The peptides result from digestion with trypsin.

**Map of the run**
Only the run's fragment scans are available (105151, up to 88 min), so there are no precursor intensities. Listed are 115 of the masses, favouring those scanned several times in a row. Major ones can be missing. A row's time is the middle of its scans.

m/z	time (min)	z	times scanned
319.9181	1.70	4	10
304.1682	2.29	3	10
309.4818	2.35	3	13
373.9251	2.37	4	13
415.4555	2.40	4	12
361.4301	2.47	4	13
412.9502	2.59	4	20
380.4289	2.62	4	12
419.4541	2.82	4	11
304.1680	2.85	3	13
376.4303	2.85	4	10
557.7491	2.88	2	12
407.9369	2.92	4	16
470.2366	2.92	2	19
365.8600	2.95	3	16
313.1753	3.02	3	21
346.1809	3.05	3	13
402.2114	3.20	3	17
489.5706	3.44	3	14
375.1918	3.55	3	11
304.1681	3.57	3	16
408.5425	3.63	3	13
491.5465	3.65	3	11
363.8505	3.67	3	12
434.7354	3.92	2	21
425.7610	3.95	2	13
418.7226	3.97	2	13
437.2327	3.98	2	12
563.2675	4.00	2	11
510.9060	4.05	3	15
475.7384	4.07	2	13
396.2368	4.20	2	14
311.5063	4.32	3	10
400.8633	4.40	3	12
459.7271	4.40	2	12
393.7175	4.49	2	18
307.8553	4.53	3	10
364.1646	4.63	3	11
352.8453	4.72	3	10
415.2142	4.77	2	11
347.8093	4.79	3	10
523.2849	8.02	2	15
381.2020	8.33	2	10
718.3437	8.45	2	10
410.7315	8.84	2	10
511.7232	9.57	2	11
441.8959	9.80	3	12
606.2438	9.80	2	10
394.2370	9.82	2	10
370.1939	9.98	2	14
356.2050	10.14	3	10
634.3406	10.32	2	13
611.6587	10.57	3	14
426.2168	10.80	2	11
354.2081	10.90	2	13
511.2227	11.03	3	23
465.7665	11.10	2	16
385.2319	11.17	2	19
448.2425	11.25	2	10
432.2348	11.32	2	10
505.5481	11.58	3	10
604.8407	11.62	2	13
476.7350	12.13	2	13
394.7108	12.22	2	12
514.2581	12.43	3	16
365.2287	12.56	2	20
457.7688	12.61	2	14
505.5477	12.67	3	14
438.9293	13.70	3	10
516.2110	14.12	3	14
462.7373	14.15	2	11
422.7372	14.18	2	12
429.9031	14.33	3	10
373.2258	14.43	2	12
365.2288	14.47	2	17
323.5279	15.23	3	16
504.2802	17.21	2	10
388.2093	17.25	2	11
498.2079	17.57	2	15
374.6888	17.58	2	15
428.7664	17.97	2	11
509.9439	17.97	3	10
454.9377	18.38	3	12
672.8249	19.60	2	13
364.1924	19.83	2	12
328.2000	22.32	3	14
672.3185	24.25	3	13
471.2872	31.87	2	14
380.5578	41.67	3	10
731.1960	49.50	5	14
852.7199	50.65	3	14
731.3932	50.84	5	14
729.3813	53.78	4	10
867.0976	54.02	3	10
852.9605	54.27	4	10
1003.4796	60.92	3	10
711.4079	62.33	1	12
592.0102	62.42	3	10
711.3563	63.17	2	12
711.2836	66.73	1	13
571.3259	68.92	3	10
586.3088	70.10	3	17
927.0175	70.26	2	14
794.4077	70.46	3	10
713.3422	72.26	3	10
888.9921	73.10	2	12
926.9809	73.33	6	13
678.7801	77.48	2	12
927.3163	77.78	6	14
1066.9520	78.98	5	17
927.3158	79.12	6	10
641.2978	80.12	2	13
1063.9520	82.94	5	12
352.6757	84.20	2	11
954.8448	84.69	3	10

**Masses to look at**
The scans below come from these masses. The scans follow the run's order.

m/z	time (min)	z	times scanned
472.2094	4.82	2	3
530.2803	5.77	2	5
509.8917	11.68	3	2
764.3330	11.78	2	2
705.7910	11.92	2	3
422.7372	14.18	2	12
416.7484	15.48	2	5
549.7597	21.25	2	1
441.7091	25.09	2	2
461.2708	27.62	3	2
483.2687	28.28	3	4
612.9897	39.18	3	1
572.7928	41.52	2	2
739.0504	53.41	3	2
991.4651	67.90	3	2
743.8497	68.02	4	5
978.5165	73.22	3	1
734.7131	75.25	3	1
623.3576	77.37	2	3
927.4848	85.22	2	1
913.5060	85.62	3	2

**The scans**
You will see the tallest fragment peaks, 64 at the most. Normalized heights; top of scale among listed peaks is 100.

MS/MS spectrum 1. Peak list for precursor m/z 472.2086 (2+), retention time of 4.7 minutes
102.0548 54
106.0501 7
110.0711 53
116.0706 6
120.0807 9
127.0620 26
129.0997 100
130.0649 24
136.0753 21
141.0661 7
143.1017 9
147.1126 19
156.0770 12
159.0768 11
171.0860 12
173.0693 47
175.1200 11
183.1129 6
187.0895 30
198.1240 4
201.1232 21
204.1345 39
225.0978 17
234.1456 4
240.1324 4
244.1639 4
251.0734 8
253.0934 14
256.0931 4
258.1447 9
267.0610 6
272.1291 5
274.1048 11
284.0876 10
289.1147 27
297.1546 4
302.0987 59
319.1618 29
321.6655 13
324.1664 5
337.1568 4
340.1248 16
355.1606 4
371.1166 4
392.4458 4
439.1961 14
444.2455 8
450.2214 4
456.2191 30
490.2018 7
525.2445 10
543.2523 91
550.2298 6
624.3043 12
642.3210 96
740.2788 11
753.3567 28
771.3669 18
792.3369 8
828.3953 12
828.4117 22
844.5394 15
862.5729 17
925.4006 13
Annotated peaks: {"102.05": "imm(E)", "110.07": "imm(H)", "147.11": "y1", "204.13": "y2", "225.10": "SH internal", "253.09": "HD internal", "272.13": "y5++", "274.10": "a3", "284.09": "b3-H2O", "302.10": "b3", "319.16": "y3", "321.67": "y6++", "324.17": "VSH internal", "340.12": "SHD internal", "439.20": "y4-NH3", "456.22": "y4", "525.24": "y5-H2O", "543.25": "y5", "624.30": "y6-H2O", "642.32": "y6", "740.28": "b7", "753.36": "y7-H2O", "771.37": "y7", "828.40": "y8"}
First choice: DGEVSHDGK
Posterior probability: 99%
Alternatives: none

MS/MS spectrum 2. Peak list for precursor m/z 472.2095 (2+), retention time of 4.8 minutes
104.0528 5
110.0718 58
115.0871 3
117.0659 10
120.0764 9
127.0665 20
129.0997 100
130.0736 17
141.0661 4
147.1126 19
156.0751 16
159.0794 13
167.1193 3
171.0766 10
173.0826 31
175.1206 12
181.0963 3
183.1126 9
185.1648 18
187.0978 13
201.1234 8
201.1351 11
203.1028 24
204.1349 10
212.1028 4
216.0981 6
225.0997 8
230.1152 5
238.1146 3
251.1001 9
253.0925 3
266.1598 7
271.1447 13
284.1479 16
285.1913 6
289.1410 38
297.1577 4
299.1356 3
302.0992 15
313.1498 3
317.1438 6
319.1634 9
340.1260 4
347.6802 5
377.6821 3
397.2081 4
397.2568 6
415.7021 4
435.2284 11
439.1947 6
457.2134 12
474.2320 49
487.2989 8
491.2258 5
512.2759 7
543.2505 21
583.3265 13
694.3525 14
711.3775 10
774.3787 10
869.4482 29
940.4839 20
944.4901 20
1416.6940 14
Same precursor as scan 1 and at about the same time. Recurring here: that scan's b3, y1, y2, y3 and y5.
Annotated peaks: {"110.07": "imm(H)", "147.11": "y1", "204.13": "y2", "302.10": "b3", "313.15": "y6-NH3++", "319.16": "y3", "439.19": "y4-NH3", "543.25": "y5"}
First choice: DGEVSHDGK
Posterior probability: 70%
Alternatives: none

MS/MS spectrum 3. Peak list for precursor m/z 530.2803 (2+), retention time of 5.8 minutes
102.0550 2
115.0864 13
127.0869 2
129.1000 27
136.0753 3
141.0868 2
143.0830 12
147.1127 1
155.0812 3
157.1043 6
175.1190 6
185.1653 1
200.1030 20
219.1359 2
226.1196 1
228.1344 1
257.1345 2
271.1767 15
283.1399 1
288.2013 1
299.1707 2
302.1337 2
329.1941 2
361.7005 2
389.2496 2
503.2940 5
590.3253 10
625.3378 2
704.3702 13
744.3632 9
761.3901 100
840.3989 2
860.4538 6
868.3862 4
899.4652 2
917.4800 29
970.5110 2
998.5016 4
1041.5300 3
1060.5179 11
Annotated peaks: {"115.09": "a2", "143.08": "b2", "175.12": "y1", "200.10": "b3", "228.13": "AGV internal", "271.18": "y2-NH3", "288.20": "y2", "299.17": "b4", "389.25": "y3", "503.29": "y4", "590.33": "y5", "704.37": "y6", "744.36": "y7-NH3", "761.39": "y7", "860.45": "y8", "899.47": "y9-H2O", "917.48": "y9", "970.51": "y10-H2O"}
First choice: AAGVGNSNTLR
Posterior probability: 99%
Alternatives: none

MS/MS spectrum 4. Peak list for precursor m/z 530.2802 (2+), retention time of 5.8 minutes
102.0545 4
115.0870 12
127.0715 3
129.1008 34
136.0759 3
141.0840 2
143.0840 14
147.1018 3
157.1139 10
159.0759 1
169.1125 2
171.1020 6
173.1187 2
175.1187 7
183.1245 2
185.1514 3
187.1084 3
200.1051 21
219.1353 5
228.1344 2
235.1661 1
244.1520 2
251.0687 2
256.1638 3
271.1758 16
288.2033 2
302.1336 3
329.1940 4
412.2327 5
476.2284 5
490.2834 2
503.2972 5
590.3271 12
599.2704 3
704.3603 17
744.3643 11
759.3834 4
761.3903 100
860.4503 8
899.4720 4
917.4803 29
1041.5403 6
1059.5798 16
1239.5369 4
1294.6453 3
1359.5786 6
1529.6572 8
Same precursor as scan 3 and at about the same time. Shared peaks include that scan's y1, y2, y4, y5, y6, y7, y8 and y9.
Annotated peaks: {"115.09": "a2", "143.08": "b2", "175.12": "y1", "200.11": "b3", "228.13": "AGV internal", "271.18": "y2-NH3", "288.20": "y2", "503.30": "y4", "590.33": "y5", "704.36": "y6", "744.36": "y7-NH3", "761.39": "y7", "860.45": "y8", "899.47": "y9-H2O", "917.48": "y9"}
First choice: AAGVGNSNTLR
Posterior probability: 99%
Alternatives: none

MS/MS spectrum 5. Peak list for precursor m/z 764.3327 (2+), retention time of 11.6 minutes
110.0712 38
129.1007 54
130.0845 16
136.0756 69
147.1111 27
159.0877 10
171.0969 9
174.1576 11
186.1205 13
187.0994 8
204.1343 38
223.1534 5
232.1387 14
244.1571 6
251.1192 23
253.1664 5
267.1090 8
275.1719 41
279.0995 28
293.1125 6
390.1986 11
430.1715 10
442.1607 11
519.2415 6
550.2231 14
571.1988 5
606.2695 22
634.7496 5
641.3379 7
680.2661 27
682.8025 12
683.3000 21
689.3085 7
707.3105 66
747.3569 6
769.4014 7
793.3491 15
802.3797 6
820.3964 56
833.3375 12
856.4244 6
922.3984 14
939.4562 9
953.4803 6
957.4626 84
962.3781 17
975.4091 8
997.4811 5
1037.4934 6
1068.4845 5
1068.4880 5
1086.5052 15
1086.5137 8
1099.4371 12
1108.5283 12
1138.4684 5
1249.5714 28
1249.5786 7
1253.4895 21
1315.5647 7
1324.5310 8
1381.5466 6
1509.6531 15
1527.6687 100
Annotated peaks: {"110.07": "imm(H)", "129.10": "y1-H2O", "130.08": "y1-NH3", "136.08": "imm(Y)", "147.11": "y1", "204.13": "y2", "267.11": "EH internal", "275.17": "y3", "279.10": "b2", "293.11": "YE internal", "390.20": "y4", "430.17": "YEH internal", "442.16": "b3", "519.24": "y5", "571.20": "b4", "606.27": "y6", "682.80": "y12++", "689.31": "y7-H2O", "707.31": "y7", "820.40": "y8", "922.40": "b7", "939.46": "y9-H2O", "957.46": "y9", "1068.49": "y10-H2O", "1086.51": "y10", "1138.47": "b9", "1249.57": "y11", "1253.49": "b10", "1324.53": "b11", "1381.55": "b12", "1527.67": "prec"}
First choice: YDYEHLTSEDAGK
Posterior probability: 99%
Alternatives: none

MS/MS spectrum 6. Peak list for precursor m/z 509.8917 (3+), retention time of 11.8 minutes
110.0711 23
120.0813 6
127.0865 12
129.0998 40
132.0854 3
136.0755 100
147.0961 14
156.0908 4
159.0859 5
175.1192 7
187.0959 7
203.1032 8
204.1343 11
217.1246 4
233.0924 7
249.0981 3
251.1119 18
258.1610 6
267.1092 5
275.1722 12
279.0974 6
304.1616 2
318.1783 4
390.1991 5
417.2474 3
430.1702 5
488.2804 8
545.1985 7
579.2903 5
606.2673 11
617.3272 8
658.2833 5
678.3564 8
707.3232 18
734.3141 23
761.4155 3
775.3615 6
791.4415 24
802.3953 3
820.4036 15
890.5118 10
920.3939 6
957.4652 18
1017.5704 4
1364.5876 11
Same neutral mass as scan 5, at another charge and at about the same time. Shared peaks include scan 5's b2, y2, y3, y4, y6, y7, y8 and y9.
Annotated peaks: {"110.07": "imm(H)", "136.08": "imm(Y)", "204.13": "y2", "249.10": "EH-H2O internal", "267.11": "EH internal", "275.17": "y3", "279.10": "b2", "390.20": "y4", "430.17": "YEH internal", "545.20": "DYEH internal", "606.27": "y6", "707.32": "y7", "802.40": "y8-H2O", "820.40": "y8", "957.47": "y9", "1364.59": "y12"}
First choice: YDYEHLTSEDAGK
Posterior probability: 99%
Alternatives: none
Probably mixed in: KVLVFQER, 2+, precursor 509.81. Ions: y1 175.12, y2 304.16, y4 579.29, y5 678.36, y6 791.44, y7 890.51

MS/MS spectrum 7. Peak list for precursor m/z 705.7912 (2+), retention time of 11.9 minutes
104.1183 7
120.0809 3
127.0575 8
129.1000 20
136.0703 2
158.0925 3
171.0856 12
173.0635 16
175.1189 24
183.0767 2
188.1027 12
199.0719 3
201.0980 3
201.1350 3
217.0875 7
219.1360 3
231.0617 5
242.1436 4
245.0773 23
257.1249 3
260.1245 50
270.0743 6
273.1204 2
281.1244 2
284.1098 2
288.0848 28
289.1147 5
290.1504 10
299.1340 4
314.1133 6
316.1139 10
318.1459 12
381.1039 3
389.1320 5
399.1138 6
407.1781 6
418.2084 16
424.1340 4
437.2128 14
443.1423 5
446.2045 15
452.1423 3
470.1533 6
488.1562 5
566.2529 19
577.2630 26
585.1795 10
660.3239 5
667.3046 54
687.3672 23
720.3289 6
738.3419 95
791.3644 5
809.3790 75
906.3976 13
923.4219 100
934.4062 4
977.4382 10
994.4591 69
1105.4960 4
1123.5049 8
Annotated peaks: {"120.08": "imm(F)", "158.09": "y1-NH3", "175.12": "y1", "231.06": "DD internal", "245.08": "DE internal", "257.12": "ANA internal", "270.07": "b3-H2O", "273.12": "y2-NH3", "288.08": "b3", "316.11": "DEA internal", "399.11": "b4-H2O", "437.21": "y3", "470.15": "b5-H2O", "566.25": "y4", "585.18": "b6-NH3", "667.30": "y5", "720.33": "y6-H2O", "738.34": "y6", "791.36": "y7-H2O", "809.38": "y7", "906.40": "y8-NH3", "923.42": "y8", "977.44": "y9-NH3", "994.46": "y9", "1105.50": "y10-H2O", "1123.50": "y10"}
First choice: GDDEANAATEFDR
Posterior probability: 99%
Alternatives: none

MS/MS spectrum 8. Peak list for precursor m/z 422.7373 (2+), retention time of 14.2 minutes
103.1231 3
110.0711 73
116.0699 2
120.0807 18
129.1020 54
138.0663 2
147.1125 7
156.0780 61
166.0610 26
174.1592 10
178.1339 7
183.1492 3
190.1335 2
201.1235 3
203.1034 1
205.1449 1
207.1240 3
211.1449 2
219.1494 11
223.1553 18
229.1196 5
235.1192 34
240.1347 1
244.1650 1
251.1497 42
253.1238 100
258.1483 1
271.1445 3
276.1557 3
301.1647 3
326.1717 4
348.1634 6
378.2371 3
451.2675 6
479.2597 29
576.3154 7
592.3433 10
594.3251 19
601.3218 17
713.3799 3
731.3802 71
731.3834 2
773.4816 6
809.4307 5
Annotated peaks: {"110.07": "imm(H)", "138.07": "y1-H2O", "156.08": "y1", "223.16": "a2", "235.12": "y2-H2O", "240.13": "b4++", "251.15": "b2", "348.16": "b3-H2O", "451.27": "a4", "479.26": "b4", "576.32": "y5-H2O", "592.34": "b5", "594.33": "y5", "713.38": "y6-H2O", "731.38": "y6"}
First choice: LHDILPH
Posterior probability: 98%
Alternatives: none

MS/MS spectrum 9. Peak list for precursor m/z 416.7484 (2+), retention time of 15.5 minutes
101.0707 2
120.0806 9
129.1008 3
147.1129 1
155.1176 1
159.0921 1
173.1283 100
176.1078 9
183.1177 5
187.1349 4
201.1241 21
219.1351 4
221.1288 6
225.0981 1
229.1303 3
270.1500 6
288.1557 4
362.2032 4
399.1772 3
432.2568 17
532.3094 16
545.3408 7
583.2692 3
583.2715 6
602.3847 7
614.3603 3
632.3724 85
Annotated peaks: {"129.10": "y1-H2O", "147.11": "y1", "173.13": "a2", "201.12": "b2", "288.16": "b3", "432.26": "y3", "545.34": "y4", "614.36": "y5-H2O", "632.37": "y5"}
First choice: ISSLERK
Posterior probability: 60%
Alternatives: SISISVAR (20%)
More than one sequence is compatible with the scan.

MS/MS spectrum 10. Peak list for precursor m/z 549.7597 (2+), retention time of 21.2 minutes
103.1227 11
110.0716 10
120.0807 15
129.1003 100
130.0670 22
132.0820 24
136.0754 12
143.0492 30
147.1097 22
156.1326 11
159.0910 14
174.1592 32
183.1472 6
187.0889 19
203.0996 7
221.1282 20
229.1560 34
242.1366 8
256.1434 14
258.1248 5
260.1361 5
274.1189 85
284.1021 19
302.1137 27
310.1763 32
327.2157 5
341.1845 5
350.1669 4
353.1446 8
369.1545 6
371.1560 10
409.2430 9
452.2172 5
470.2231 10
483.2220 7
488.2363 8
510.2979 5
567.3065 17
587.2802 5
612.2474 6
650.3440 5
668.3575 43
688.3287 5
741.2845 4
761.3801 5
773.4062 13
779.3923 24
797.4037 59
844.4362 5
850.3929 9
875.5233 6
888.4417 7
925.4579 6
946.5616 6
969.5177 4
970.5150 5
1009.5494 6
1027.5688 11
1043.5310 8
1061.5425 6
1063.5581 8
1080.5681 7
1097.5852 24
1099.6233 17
Annotated peaks: {"136.08": "imm(Y)", "159.09": "imm(W)", "274.12": "a2", "284.10": "b2-H2O", "302.11": "b2", "310.18": "y2", "409.24": "y3", "510.30": "y4", "567.31": "y5", "650.34": "y6-H2O", "668.36": "y6", "779.39": "y7-H2O", "797.40": "y7"}
First choice: DWETGTVYK
Posterior probability: 99%
Alternatives: none

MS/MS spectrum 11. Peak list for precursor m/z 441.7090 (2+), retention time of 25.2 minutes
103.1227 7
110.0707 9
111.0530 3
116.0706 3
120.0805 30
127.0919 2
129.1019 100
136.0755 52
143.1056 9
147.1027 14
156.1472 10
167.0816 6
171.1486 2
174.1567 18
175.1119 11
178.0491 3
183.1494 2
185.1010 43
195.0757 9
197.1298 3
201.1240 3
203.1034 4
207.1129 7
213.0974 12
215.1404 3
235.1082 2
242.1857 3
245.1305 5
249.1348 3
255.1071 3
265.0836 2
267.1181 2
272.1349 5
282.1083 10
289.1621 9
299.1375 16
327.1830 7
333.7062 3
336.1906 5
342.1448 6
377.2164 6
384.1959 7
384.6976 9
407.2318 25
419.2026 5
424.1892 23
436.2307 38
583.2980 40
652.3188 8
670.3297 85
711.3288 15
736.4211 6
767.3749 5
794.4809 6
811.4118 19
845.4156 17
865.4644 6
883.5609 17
Annotated peaks: {"120.08": "imm(F)", "195.08": "b2-H2O", "272.13": "y2-NH3", "282.11": "b3-H2O", "289.16": "y2", "384.20": "y6++", "419.20": "y3-NH3", "436.23": "y3", "583.30": "y4", "652.32": "y5-H2O", "670.33": "y5"}
First choice: DPSFFNR
Posterior probability: 99%
Alternatives: none

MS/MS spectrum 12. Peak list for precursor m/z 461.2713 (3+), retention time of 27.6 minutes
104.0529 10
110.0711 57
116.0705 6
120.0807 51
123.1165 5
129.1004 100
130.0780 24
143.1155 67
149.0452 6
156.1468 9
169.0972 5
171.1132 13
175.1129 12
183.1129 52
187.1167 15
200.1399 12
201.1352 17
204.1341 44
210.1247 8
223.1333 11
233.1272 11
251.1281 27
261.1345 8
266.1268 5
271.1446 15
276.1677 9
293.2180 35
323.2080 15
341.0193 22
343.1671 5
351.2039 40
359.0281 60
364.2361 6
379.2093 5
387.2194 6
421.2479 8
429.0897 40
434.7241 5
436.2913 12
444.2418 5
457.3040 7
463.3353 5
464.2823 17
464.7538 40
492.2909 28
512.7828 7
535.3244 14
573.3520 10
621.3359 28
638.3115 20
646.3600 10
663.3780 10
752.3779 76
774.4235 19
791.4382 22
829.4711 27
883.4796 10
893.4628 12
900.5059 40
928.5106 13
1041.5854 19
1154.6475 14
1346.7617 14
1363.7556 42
Annotated peaks: {"110.07": "imm(H)", "120.08": "imm(F)", "200.14": "a2", "204.13": "y2", "210.12": "b2-H2O", "323.21": "b3-H2O", "351.20": "y3", "364.24": "LLH internal", "379.21": "LHQ internal", "436.29": "b4-H2O", "464.28": "y4", "464.75": "y8++", "492.29": "LLHQ internal", "512.78": "y9-NH3++", "535.32": "y5", "573.35": "b5-H2O", "646.36": "y6-NH3", "663.38": "y6", "774.42": "y7-NH3", "791.44": "y7", "829.47": "b7-H2O", "900.51": "b8-H2O", "928.51": "y8", "1041.59": "y9", "1154.65": "y10"}
First choice: QVLLHQQALFGK
Posterior probability: 99%
Alternatives: none

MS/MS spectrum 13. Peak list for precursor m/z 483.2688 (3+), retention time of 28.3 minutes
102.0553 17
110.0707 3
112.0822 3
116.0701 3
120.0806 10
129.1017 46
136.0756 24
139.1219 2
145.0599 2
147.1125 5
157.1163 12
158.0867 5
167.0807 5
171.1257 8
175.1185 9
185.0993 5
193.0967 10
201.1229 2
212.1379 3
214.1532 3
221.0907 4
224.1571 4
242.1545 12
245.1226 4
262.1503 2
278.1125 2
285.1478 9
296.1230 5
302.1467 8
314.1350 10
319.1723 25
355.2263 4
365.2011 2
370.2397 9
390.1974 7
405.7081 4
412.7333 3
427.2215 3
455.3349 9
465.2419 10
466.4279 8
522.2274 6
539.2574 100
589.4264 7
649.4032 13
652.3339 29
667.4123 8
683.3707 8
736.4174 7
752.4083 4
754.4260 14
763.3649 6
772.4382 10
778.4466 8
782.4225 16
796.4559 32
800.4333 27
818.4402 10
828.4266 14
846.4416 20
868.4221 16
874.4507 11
Annotated peaks: {"102.06": "imm(E)", "136.08": "imm(Y)", "145.06": "GS internal", "175.12": "y1", "193.10": "GY-CO internal", "221.09": "GY internal", "245.12": "y2-NH3", "262.15": "y2", "278.11": "GYG internal", "296.12": "PSE-H2O internal", "302.15": "y3-NH3", "314.14": "PSE internal", "319.17": "y3", "370.24": "b3", "522.23": "y5-NH3", "539.26": "y5", "649.40": "b6-H2O", "652.33": "y6", "667.41": "b6", "763.36": "y7-H2O", "778.45": "b7-H2O", "796.46": "b7", "868.42": "y8"}
First choice: KLQIPSELGYGSR
Posterior probability: 99%
Alternatives: none

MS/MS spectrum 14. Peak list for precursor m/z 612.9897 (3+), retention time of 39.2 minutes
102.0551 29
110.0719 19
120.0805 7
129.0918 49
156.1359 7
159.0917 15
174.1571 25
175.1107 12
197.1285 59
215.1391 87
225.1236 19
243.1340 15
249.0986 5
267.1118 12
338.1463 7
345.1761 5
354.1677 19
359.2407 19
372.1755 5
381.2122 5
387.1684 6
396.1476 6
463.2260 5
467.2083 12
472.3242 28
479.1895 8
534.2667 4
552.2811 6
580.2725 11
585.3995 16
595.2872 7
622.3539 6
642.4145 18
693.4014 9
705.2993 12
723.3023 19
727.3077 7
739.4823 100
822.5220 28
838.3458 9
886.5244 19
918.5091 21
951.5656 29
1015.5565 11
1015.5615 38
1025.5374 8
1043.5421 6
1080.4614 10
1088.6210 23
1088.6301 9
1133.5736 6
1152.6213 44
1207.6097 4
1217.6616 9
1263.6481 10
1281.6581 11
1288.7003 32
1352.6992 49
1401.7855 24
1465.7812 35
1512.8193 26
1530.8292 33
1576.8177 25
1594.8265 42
Annotated peaks: {"102.06": "a1", "110.07": "imm(H)", "215.14": "a2", "225.12": "b2-H2O", "243.13": "b2", "338.15": "AEH internal", "354.17": "b3-H2O", "359.24": "y3", "372.18": "b3", "472.32": "y4", "739.48": "y7", "822.52": "y8-CH4SO", "886.52": "y8", "951.57": "y9-CH4SO", "1015.56": "y9", "1080.46": "b9-H2O", "1088.62": "y10-CH4SO", "1152.62": "y10", "1217.66": "y11-CH4SO", "1263.65": "y11-H2O", "1281.66": "y11", "1288.70": "y12-CH4SO", "1352.70": "y12", "1401.79": "y13-CH4SO", "1465.78": "y13", "1530.83": "y14-CH4SO", "1576.82": "y14-H2O", "1594.83": "y14"}
First choice: EIELAEHEM(ox)PGLIAIR
Posterior probability: 99%
Alternatives: none
Probably mixed in: QFQFDGPPPQAGAIYAK, 3+, precursor 612.31. Ions: y3 381.21, y6 622.35, y9 918.51, y10 1015.56

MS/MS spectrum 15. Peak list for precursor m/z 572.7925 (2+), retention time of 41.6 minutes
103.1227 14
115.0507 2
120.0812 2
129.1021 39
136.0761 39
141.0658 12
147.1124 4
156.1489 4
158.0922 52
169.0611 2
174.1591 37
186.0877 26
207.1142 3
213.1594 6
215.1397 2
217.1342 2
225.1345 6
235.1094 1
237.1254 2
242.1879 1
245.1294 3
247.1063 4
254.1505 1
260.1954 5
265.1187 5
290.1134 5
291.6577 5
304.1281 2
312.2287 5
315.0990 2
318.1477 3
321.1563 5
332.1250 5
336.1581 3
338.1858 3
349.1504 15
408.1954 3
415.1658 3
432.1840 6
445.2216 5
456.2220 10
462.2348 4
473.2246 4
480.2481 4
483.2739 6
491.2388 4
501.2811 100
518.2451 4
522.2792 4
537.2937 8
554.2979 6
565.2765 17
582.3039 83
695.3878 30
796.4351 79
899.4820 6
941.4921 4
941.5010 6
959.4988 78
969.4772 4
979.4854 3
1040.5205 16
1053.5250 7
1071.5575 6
Annotated peaks: {"120.08": "imm(F)", "136.08": "imm(Y)", "158.09": "a2", "169.06": "b2-NH3", "186.09": "b2", "207.11": "AY-CO internal", "215.14": "TL internal", "217.13": "PF-CO internal", "235.11": "AY internal", "237.13": "YT-CO internal", "245.13": "PF internal", "247.11": "YT-H2O internal", "265.12": "YT internal", "291.66": "y4++", "318.15": "AYT-H2O internal", "321.16": "a3", "332.13": "b3-NH3", "336.16": "AYT internal", "338.19": "y2", "349.15": "b3", "408.20": "PFY internal", "432.18": "b4-H2O", "480.25": "y7++", "565.28": "y4-NH3", "582.30": "y4", "695.39": "y5", "796.44": "y6", "941.49": "y7-H2O", "959.50": "y7"}
First choice: NAYTLPFYR
Posterior probability: 99%
Alternatives: none

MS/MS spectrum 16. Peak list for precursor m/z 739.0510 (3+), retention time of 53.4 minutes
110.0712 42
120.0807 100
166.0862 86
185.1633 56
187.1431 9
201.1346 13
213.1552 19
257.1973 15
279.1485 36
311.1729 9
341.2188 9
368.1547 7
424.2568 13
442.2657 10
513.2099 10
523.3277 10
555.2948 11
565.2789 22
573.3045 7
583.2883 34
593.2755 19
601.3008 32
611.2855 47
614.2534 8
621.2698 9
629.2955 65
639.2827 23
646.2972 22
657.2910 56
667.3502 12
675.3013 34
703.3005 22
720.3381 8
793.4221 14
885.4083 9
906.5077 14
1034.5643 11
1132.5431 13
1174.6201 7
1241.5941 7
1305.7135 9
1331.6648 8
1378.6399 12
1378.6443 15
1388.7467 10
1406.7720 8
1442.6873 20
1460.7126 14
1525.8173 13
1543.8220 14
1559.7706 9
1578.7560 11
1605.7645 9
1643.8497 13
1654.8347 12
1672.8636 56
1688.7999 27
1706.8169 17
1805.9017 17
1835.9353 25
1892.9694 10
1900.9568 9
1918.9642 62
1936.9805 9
Annotated peaks: {"110.07": "imm(H)", "120.08": "imm(F)", "166.09": "y1", "185.16": "a2", "341.22": "b3", "368.15": "THE internal", "424.26": "b4-H2O", "442.27": "b4", "523.33": "b5-H2O", "793.42": "b7", "906.51": "b8", "1034.56": "b9", "1174.62": "b11-H2O", "1305.71": "b12", "1388.75": "b13-H2O", "1406.77": "b13", "1525.82": "b14-H2O", "1543.82": "b14", "1672.86": "b15", "1835.94": "b16", "1918.96": "b17-H2O", "1936.98": "b17"}
First choice: LVQTVHDLQGTITHEYTLF
Posterior probability: 99%
Alternatives: none

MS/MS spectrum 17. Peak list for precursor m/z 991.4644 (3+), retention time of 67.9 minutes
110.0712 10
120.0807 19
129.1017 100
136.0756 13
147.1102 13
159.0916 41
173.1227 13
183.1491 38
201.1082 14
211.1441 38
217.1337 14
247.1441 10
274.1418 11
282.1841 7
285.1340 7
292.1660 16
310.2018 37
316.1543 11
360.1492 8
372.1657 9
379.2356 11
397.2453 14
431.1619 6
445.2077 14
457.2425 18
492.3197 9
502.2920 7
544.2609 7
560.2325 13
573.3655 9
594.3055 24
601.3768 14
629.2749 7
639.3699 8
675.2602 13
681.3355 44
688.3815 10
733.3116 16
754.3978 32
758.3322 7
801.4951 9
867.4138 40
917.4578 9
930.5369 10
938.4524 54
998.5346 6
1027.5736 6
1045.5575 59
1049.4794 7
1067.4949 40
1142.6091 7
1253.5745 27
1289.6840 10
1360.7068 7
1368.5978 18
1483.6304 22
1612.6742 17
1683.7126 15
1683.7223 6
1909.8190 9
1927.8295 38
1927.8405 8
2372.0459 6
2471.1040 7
Annotated peaks: {"110.07": "imm(H)", "120.08": "imm(F)", "129.10": "y1-H2O", "136.08": "imm(Y)", "147.11": "y1", "159.09": "imm(W)", "183.15": "PI-CO internal", "211.14": "PI internal", "285.13": "HF internal", "292.17": "b2", "372.17": "SHF internal", "397.25": "PIVS internal", "445.21": "PFAE internal", "457.24": "y3", "560.23": "PFAED internal", "594.31": "y4", "601.38": "b5", "639.37": "PIVSIE internal", "675.26": "PFAEDD internal", "681.34": "y5", "733.31": "y11-H2O++", "801.50": "b7", "867.41": "y6", "930.54": "b8", "938.45": "y7", "1045.56": "b9", "1049.48": "y8-H2O", "1067.49": "y8", "1142.61": "b10", "1253.57": "y9", "1289.68": "b11", "1360.71": "b12", "1368.60": "y10", "1483.63": "y11", "1612.67": "y12", "1683.71": "y13", "1909.82": "y15-H2O", "1927.83": "y15", "2372.05": "y19", "2471.10": "y20"}
First choice: KYPIVSIEDPFAEDDWEAWSHFYK
Posterior probability: 99%
Alternatives: none

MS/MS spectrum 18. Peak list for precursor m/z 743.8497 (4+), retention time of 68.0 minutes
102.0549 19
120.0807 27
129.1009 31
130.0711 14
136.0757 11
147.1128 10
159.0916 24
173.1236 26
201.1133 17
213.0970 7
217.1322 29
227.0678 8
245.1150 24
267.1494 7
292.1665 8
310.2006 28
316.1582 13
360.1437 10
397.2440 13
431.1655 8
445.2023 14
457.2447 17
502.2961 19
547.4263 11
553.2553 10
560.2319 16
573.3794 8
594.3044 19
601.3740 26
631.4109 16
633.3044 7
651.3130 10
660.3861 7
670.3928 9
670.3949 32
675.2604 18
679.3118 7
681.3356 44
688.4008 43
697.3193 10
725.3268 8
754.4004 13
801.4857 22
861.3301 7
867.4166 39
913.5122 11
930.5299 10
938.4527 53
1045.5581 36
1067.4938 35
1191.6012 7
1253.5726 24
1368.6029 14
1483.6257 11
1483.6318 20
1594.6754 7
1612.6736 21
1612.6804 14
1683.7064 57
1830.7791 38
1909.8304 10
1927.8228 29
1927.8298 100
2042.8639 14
The same neutral mass as scan 17, in a different charge state and at about the same time. The peaks in common include that scan's y7, y8, y9, y10, y11, y12, y13 and y15.
Annotated peaks: {"102.05": "imm(E)", "120.08": "imm(F)", "129.10": "y1-H2O", "136.08": "imm(Y)", "147.11": "y1", "159.09": "imm(W)", "292.17": "b2", "397.24": "PIVS internal", "457.24": "y3", "560.23": "PFAED internal", "573.38": "a5", "594.30": "y4", "601.37": "b5", "670.39": "b6-H2O", "675.26": "PFAEDD internal", "681.34": "y5", "688.40": "b6", "801.49": "b7", "867.42": "y6", "913.51": "b8-NH3", "930.53": "b8", "938.45": "y7", "1045.56": "b9", "1067.49": "y8", "1253.57": "y9", "1368.60": "y10", "1483.63": "y11", "1612.67": "y12", "1683.71": "y13", "1830.78": "y14", "1909.83": "y15-H2O", "1927.83": "y15", "2042.86": "y16"}
First choice: KYPIVSIEDPFAEDDWEAWSHFYK
Posterior probability: 99%
Alternatives: none

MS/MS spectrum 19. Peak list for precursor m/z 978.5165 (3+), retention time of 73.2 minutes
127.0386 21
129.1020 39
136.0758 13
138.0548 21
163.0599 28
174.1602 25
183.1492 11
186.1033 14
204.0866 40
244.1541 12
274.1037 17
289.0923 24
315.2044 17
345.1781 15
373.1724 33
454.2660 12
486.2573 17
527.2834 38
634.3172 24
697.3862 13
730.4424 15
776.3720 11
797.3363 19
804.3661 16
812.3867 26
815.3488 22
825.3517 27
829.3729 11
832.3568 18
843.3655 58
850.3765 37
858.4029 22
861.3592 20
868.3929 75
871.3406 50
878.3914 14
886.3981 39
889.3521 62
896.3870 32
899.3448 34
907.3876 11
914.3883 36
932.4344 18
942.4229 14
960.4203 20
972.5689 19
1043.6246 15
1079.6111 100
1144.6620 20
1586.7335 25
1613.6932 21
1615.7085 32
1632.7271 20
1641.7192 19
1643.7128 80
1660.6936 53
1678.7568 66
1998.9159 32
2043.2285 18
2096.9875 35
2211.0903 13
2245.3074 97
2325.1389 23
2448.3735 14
Annotated peaks: {"129.10": "y1-H2O", "274.10": "b3", "315.20": "y3", "345.18": "a4", "373.17": "b4", "486.26": "b5", "527.28": "y5", "697.39": "y7", "1079.61": "y11"}
First choice: ASDVIPTITWGTSPQDALPITAAVPDPAK via the M+1 peak
Posterior probability: 90%
Alternatives: none

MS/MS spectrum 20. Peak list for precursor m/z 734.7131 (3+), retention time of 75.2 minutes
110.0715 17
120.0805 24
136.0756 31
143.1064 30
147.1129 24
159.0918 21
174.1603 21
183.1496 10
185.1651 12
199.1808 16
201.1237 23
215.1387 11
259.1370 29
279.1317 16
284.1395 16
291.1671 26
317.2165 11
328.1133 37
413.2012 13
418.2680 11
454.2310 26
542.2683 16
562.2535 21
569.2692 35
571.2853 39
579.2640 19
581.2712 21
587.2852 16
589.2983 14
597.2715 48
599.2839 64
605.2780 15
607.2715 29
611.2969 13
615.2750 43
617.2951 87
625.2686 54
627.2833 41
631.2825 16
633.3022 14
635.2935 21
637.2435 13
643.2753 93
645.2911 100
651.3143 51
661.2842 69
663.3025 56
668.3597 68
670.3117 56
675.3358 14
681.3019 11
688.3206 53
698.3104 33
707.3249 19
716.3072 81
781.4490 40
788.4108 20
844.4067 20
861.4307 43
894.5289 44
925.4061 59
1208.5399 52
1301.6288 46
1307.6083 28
Annotated peaks: {"147.11": "y1", "201.12": "a2", "317.22": "y3", "418.27": "y4", "562.25": "b5", "651.31": "y12++", "675.34": "b6", "788.41": "b7", "844.41": "y8-NH3", "861.43": "y8", "1301.63": "y12"}
First choice: DLSM(ox)VILLPDDIQDEATGLK
Posterior probability: 90%
Alternatives: none

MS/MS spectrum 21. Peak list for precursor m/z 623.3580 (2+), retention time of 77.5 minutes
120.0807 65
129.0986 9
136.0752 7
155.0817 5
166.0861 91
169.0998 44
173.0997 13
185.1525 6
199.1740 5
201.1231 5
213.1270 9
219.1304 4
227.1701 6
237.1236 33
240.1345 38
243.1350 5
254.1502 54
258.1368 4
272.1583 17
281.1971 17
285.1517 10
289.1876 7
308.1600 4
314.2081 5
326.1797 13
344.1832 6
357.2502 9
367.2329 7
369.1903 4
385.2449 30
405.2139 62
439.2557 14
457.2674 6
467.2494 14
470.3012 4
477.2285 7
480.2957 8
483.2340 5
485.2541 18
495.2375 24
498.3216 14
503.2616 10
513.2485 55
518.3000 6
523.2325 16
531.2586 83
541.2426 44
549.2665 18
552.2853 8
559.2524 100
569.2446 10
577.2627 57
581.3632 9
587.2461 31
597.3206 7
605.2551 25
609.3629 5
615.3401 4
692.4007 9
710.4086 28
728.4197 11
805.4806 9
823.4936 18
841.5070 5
Annotated peaks: {"120.08": "imm(F)", "155.08": "b2-H2O", "166.09": "y1", "237.12": "y2", "240.13": "PAA internal", "254.15": "b3-H2O", "272.16": "b3", "308.16": "y3", "314.21": "TVL internal", "344.18": "IET internal", "357.25": "a4", "367.23": "b4-H2O", "385.24": "b4", "405.21": "y4", "457.27": "LIET internal", "498.32": "b5", "518.30": "y5", "609.36": "b6-H2O", "710.41": "b7-H2O", "728.42": "b7", "823.49": "b8-H2O", "841.51": "b8"}
First choice: ATVLIETLPAAF
Posterior probability: 99%
Alternatives: none

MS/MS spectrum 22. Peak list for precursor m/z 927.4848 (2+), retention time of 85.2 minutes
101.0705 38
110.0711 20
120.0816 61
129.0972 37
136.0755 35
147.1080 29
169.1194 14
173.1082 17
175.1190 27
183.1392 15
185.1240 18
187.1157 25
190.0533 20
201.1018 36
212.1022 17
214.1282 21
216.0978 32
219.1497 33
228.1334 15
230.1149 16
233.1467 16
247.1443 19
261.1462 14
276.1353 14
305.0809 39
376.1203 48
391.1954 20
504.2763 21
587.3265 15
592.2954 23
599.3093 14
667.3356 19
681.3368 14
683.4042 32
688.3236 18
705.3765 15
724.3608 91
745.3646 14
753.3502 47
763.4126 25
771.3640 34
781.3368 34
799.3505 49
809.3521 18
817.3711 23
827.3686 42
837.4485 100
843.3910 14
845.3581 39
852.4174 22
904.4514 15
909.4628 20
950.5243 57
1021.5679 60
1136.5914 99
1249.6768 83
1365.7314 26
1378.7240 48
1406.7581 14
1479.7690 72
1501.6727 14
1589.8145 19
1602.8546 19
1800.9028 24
Annotated peaks: {"101.07": "imm(Q)", "120.08": "imm(F)", "136.08": "imm(Y)", "175.12": "y1", "212.10": "QT-H2O internal", "219.15": "a2", "230.11": "QT internal", "247.14": "b2", "276.14": "FQ internal", "391.20": "y3", "504.28": "y4", "667.34": "y5", "724.36": "y6", "837.45": "y7", "904.45": "b8", "950.52": "y8", "1021.57": "y9", "1136.59": "y10", "1249.68": "y11", "1378.72": "y12", "1479.77": "y13", "1589.81": "y14-H2O"}
First choice: VFQTELDAILGYISER
Posterior probability: 99%
Alternatives: none

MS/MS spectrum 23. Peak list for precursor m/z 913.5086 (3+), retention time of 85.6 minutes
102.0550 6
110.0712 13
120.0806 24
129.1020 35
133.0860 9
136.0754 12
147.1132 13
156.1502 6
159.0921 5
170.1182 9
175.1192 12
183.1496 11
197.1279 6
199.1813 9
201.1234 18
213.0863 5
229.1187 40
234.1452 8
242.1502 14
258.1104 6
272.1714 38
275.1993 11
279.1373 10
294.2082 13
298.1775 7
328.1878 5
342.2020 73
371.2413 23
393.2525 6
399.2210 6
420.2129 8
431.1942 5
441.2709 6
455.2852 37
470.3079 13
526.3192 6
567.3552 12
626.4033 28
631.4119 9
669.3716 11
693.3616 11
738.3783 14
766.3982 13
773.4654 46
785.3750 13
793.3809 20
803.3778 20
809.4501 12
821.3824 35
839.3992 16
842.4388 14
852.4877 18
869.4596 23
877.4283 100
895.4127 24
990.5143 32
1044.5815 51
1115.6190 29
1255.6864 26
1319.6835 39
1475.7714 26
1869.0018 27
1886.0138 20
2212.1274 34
Annotated peaks: {"120.08": "imm(F)", "175.12": "y1", "197.13": "VP internal", "201.12": "a2", "229.12": "b2", "272.17": "y2", "298.18": "PLS internal", "328.19": "LDV internal", "342.20": "b3", "371.24": "y3", "399.22": "LDVA internal", "441.27": "LLDV internal", "455.29": "b4", "470.31": "y4", "626.40": "y6", "738.38": "y15++", "773.47": "y7", "1044.58": "y10", "1115.62": "y11", "1255.69": "y25++", "1319.68": "y13", "1475.77": "y15", "1869.00": "y19-NH3", "1886.01": "y19"}
First choice: DLLLLDVAPLSLGVGM(ox)AGDVFGVVVPR
Posterior probability: 99%
Alternatives: none

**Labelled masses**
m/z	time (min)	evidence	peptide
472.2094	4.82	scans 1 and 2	DGEVSHDGK
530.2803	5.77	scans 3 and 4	AAGVGNSNTLR
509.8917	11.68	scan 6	YDYEHLTSEDAGK
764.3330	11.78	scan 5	YDYEHLTSEDAGK
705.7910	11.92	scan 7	GDDEANAATEFDR
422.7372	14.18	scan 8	LHDILPH
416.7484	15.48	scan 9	ISSLERK (uncertain)
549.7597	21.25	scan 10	DWETGTVYK
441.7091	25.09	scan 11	DPSFFNR
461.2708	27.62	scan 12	QVLLHQQALFGK
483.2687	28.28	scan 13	KLQIPSELGYGSR
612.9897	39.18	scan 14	EIELAEHEM(ox)PGLIAIR
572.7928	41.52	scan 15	NAYTLPFYR
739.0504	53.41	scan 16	LVQTVHDLQGTITHEYTLF
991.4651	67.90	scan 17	KYPIVSIEDPFAEDDWEAWSHFYK
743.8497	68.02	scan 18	KYPIVSIEDPFAEDDWEAWSHFYK
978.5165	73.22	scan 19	ASDVIPTITWGTSPQDALPITAAVPDPAK via the M+1 peak
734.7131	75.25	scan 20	DLSM(ox)VILLPDDIQDEATGLK
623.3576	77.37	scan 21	ATVLIETLPAAF
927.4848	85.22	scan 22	VFQTELDAILGYISER
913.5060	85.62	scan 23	DLLLLDVAPLSLGVGM(ox)AGDVFGVVVPR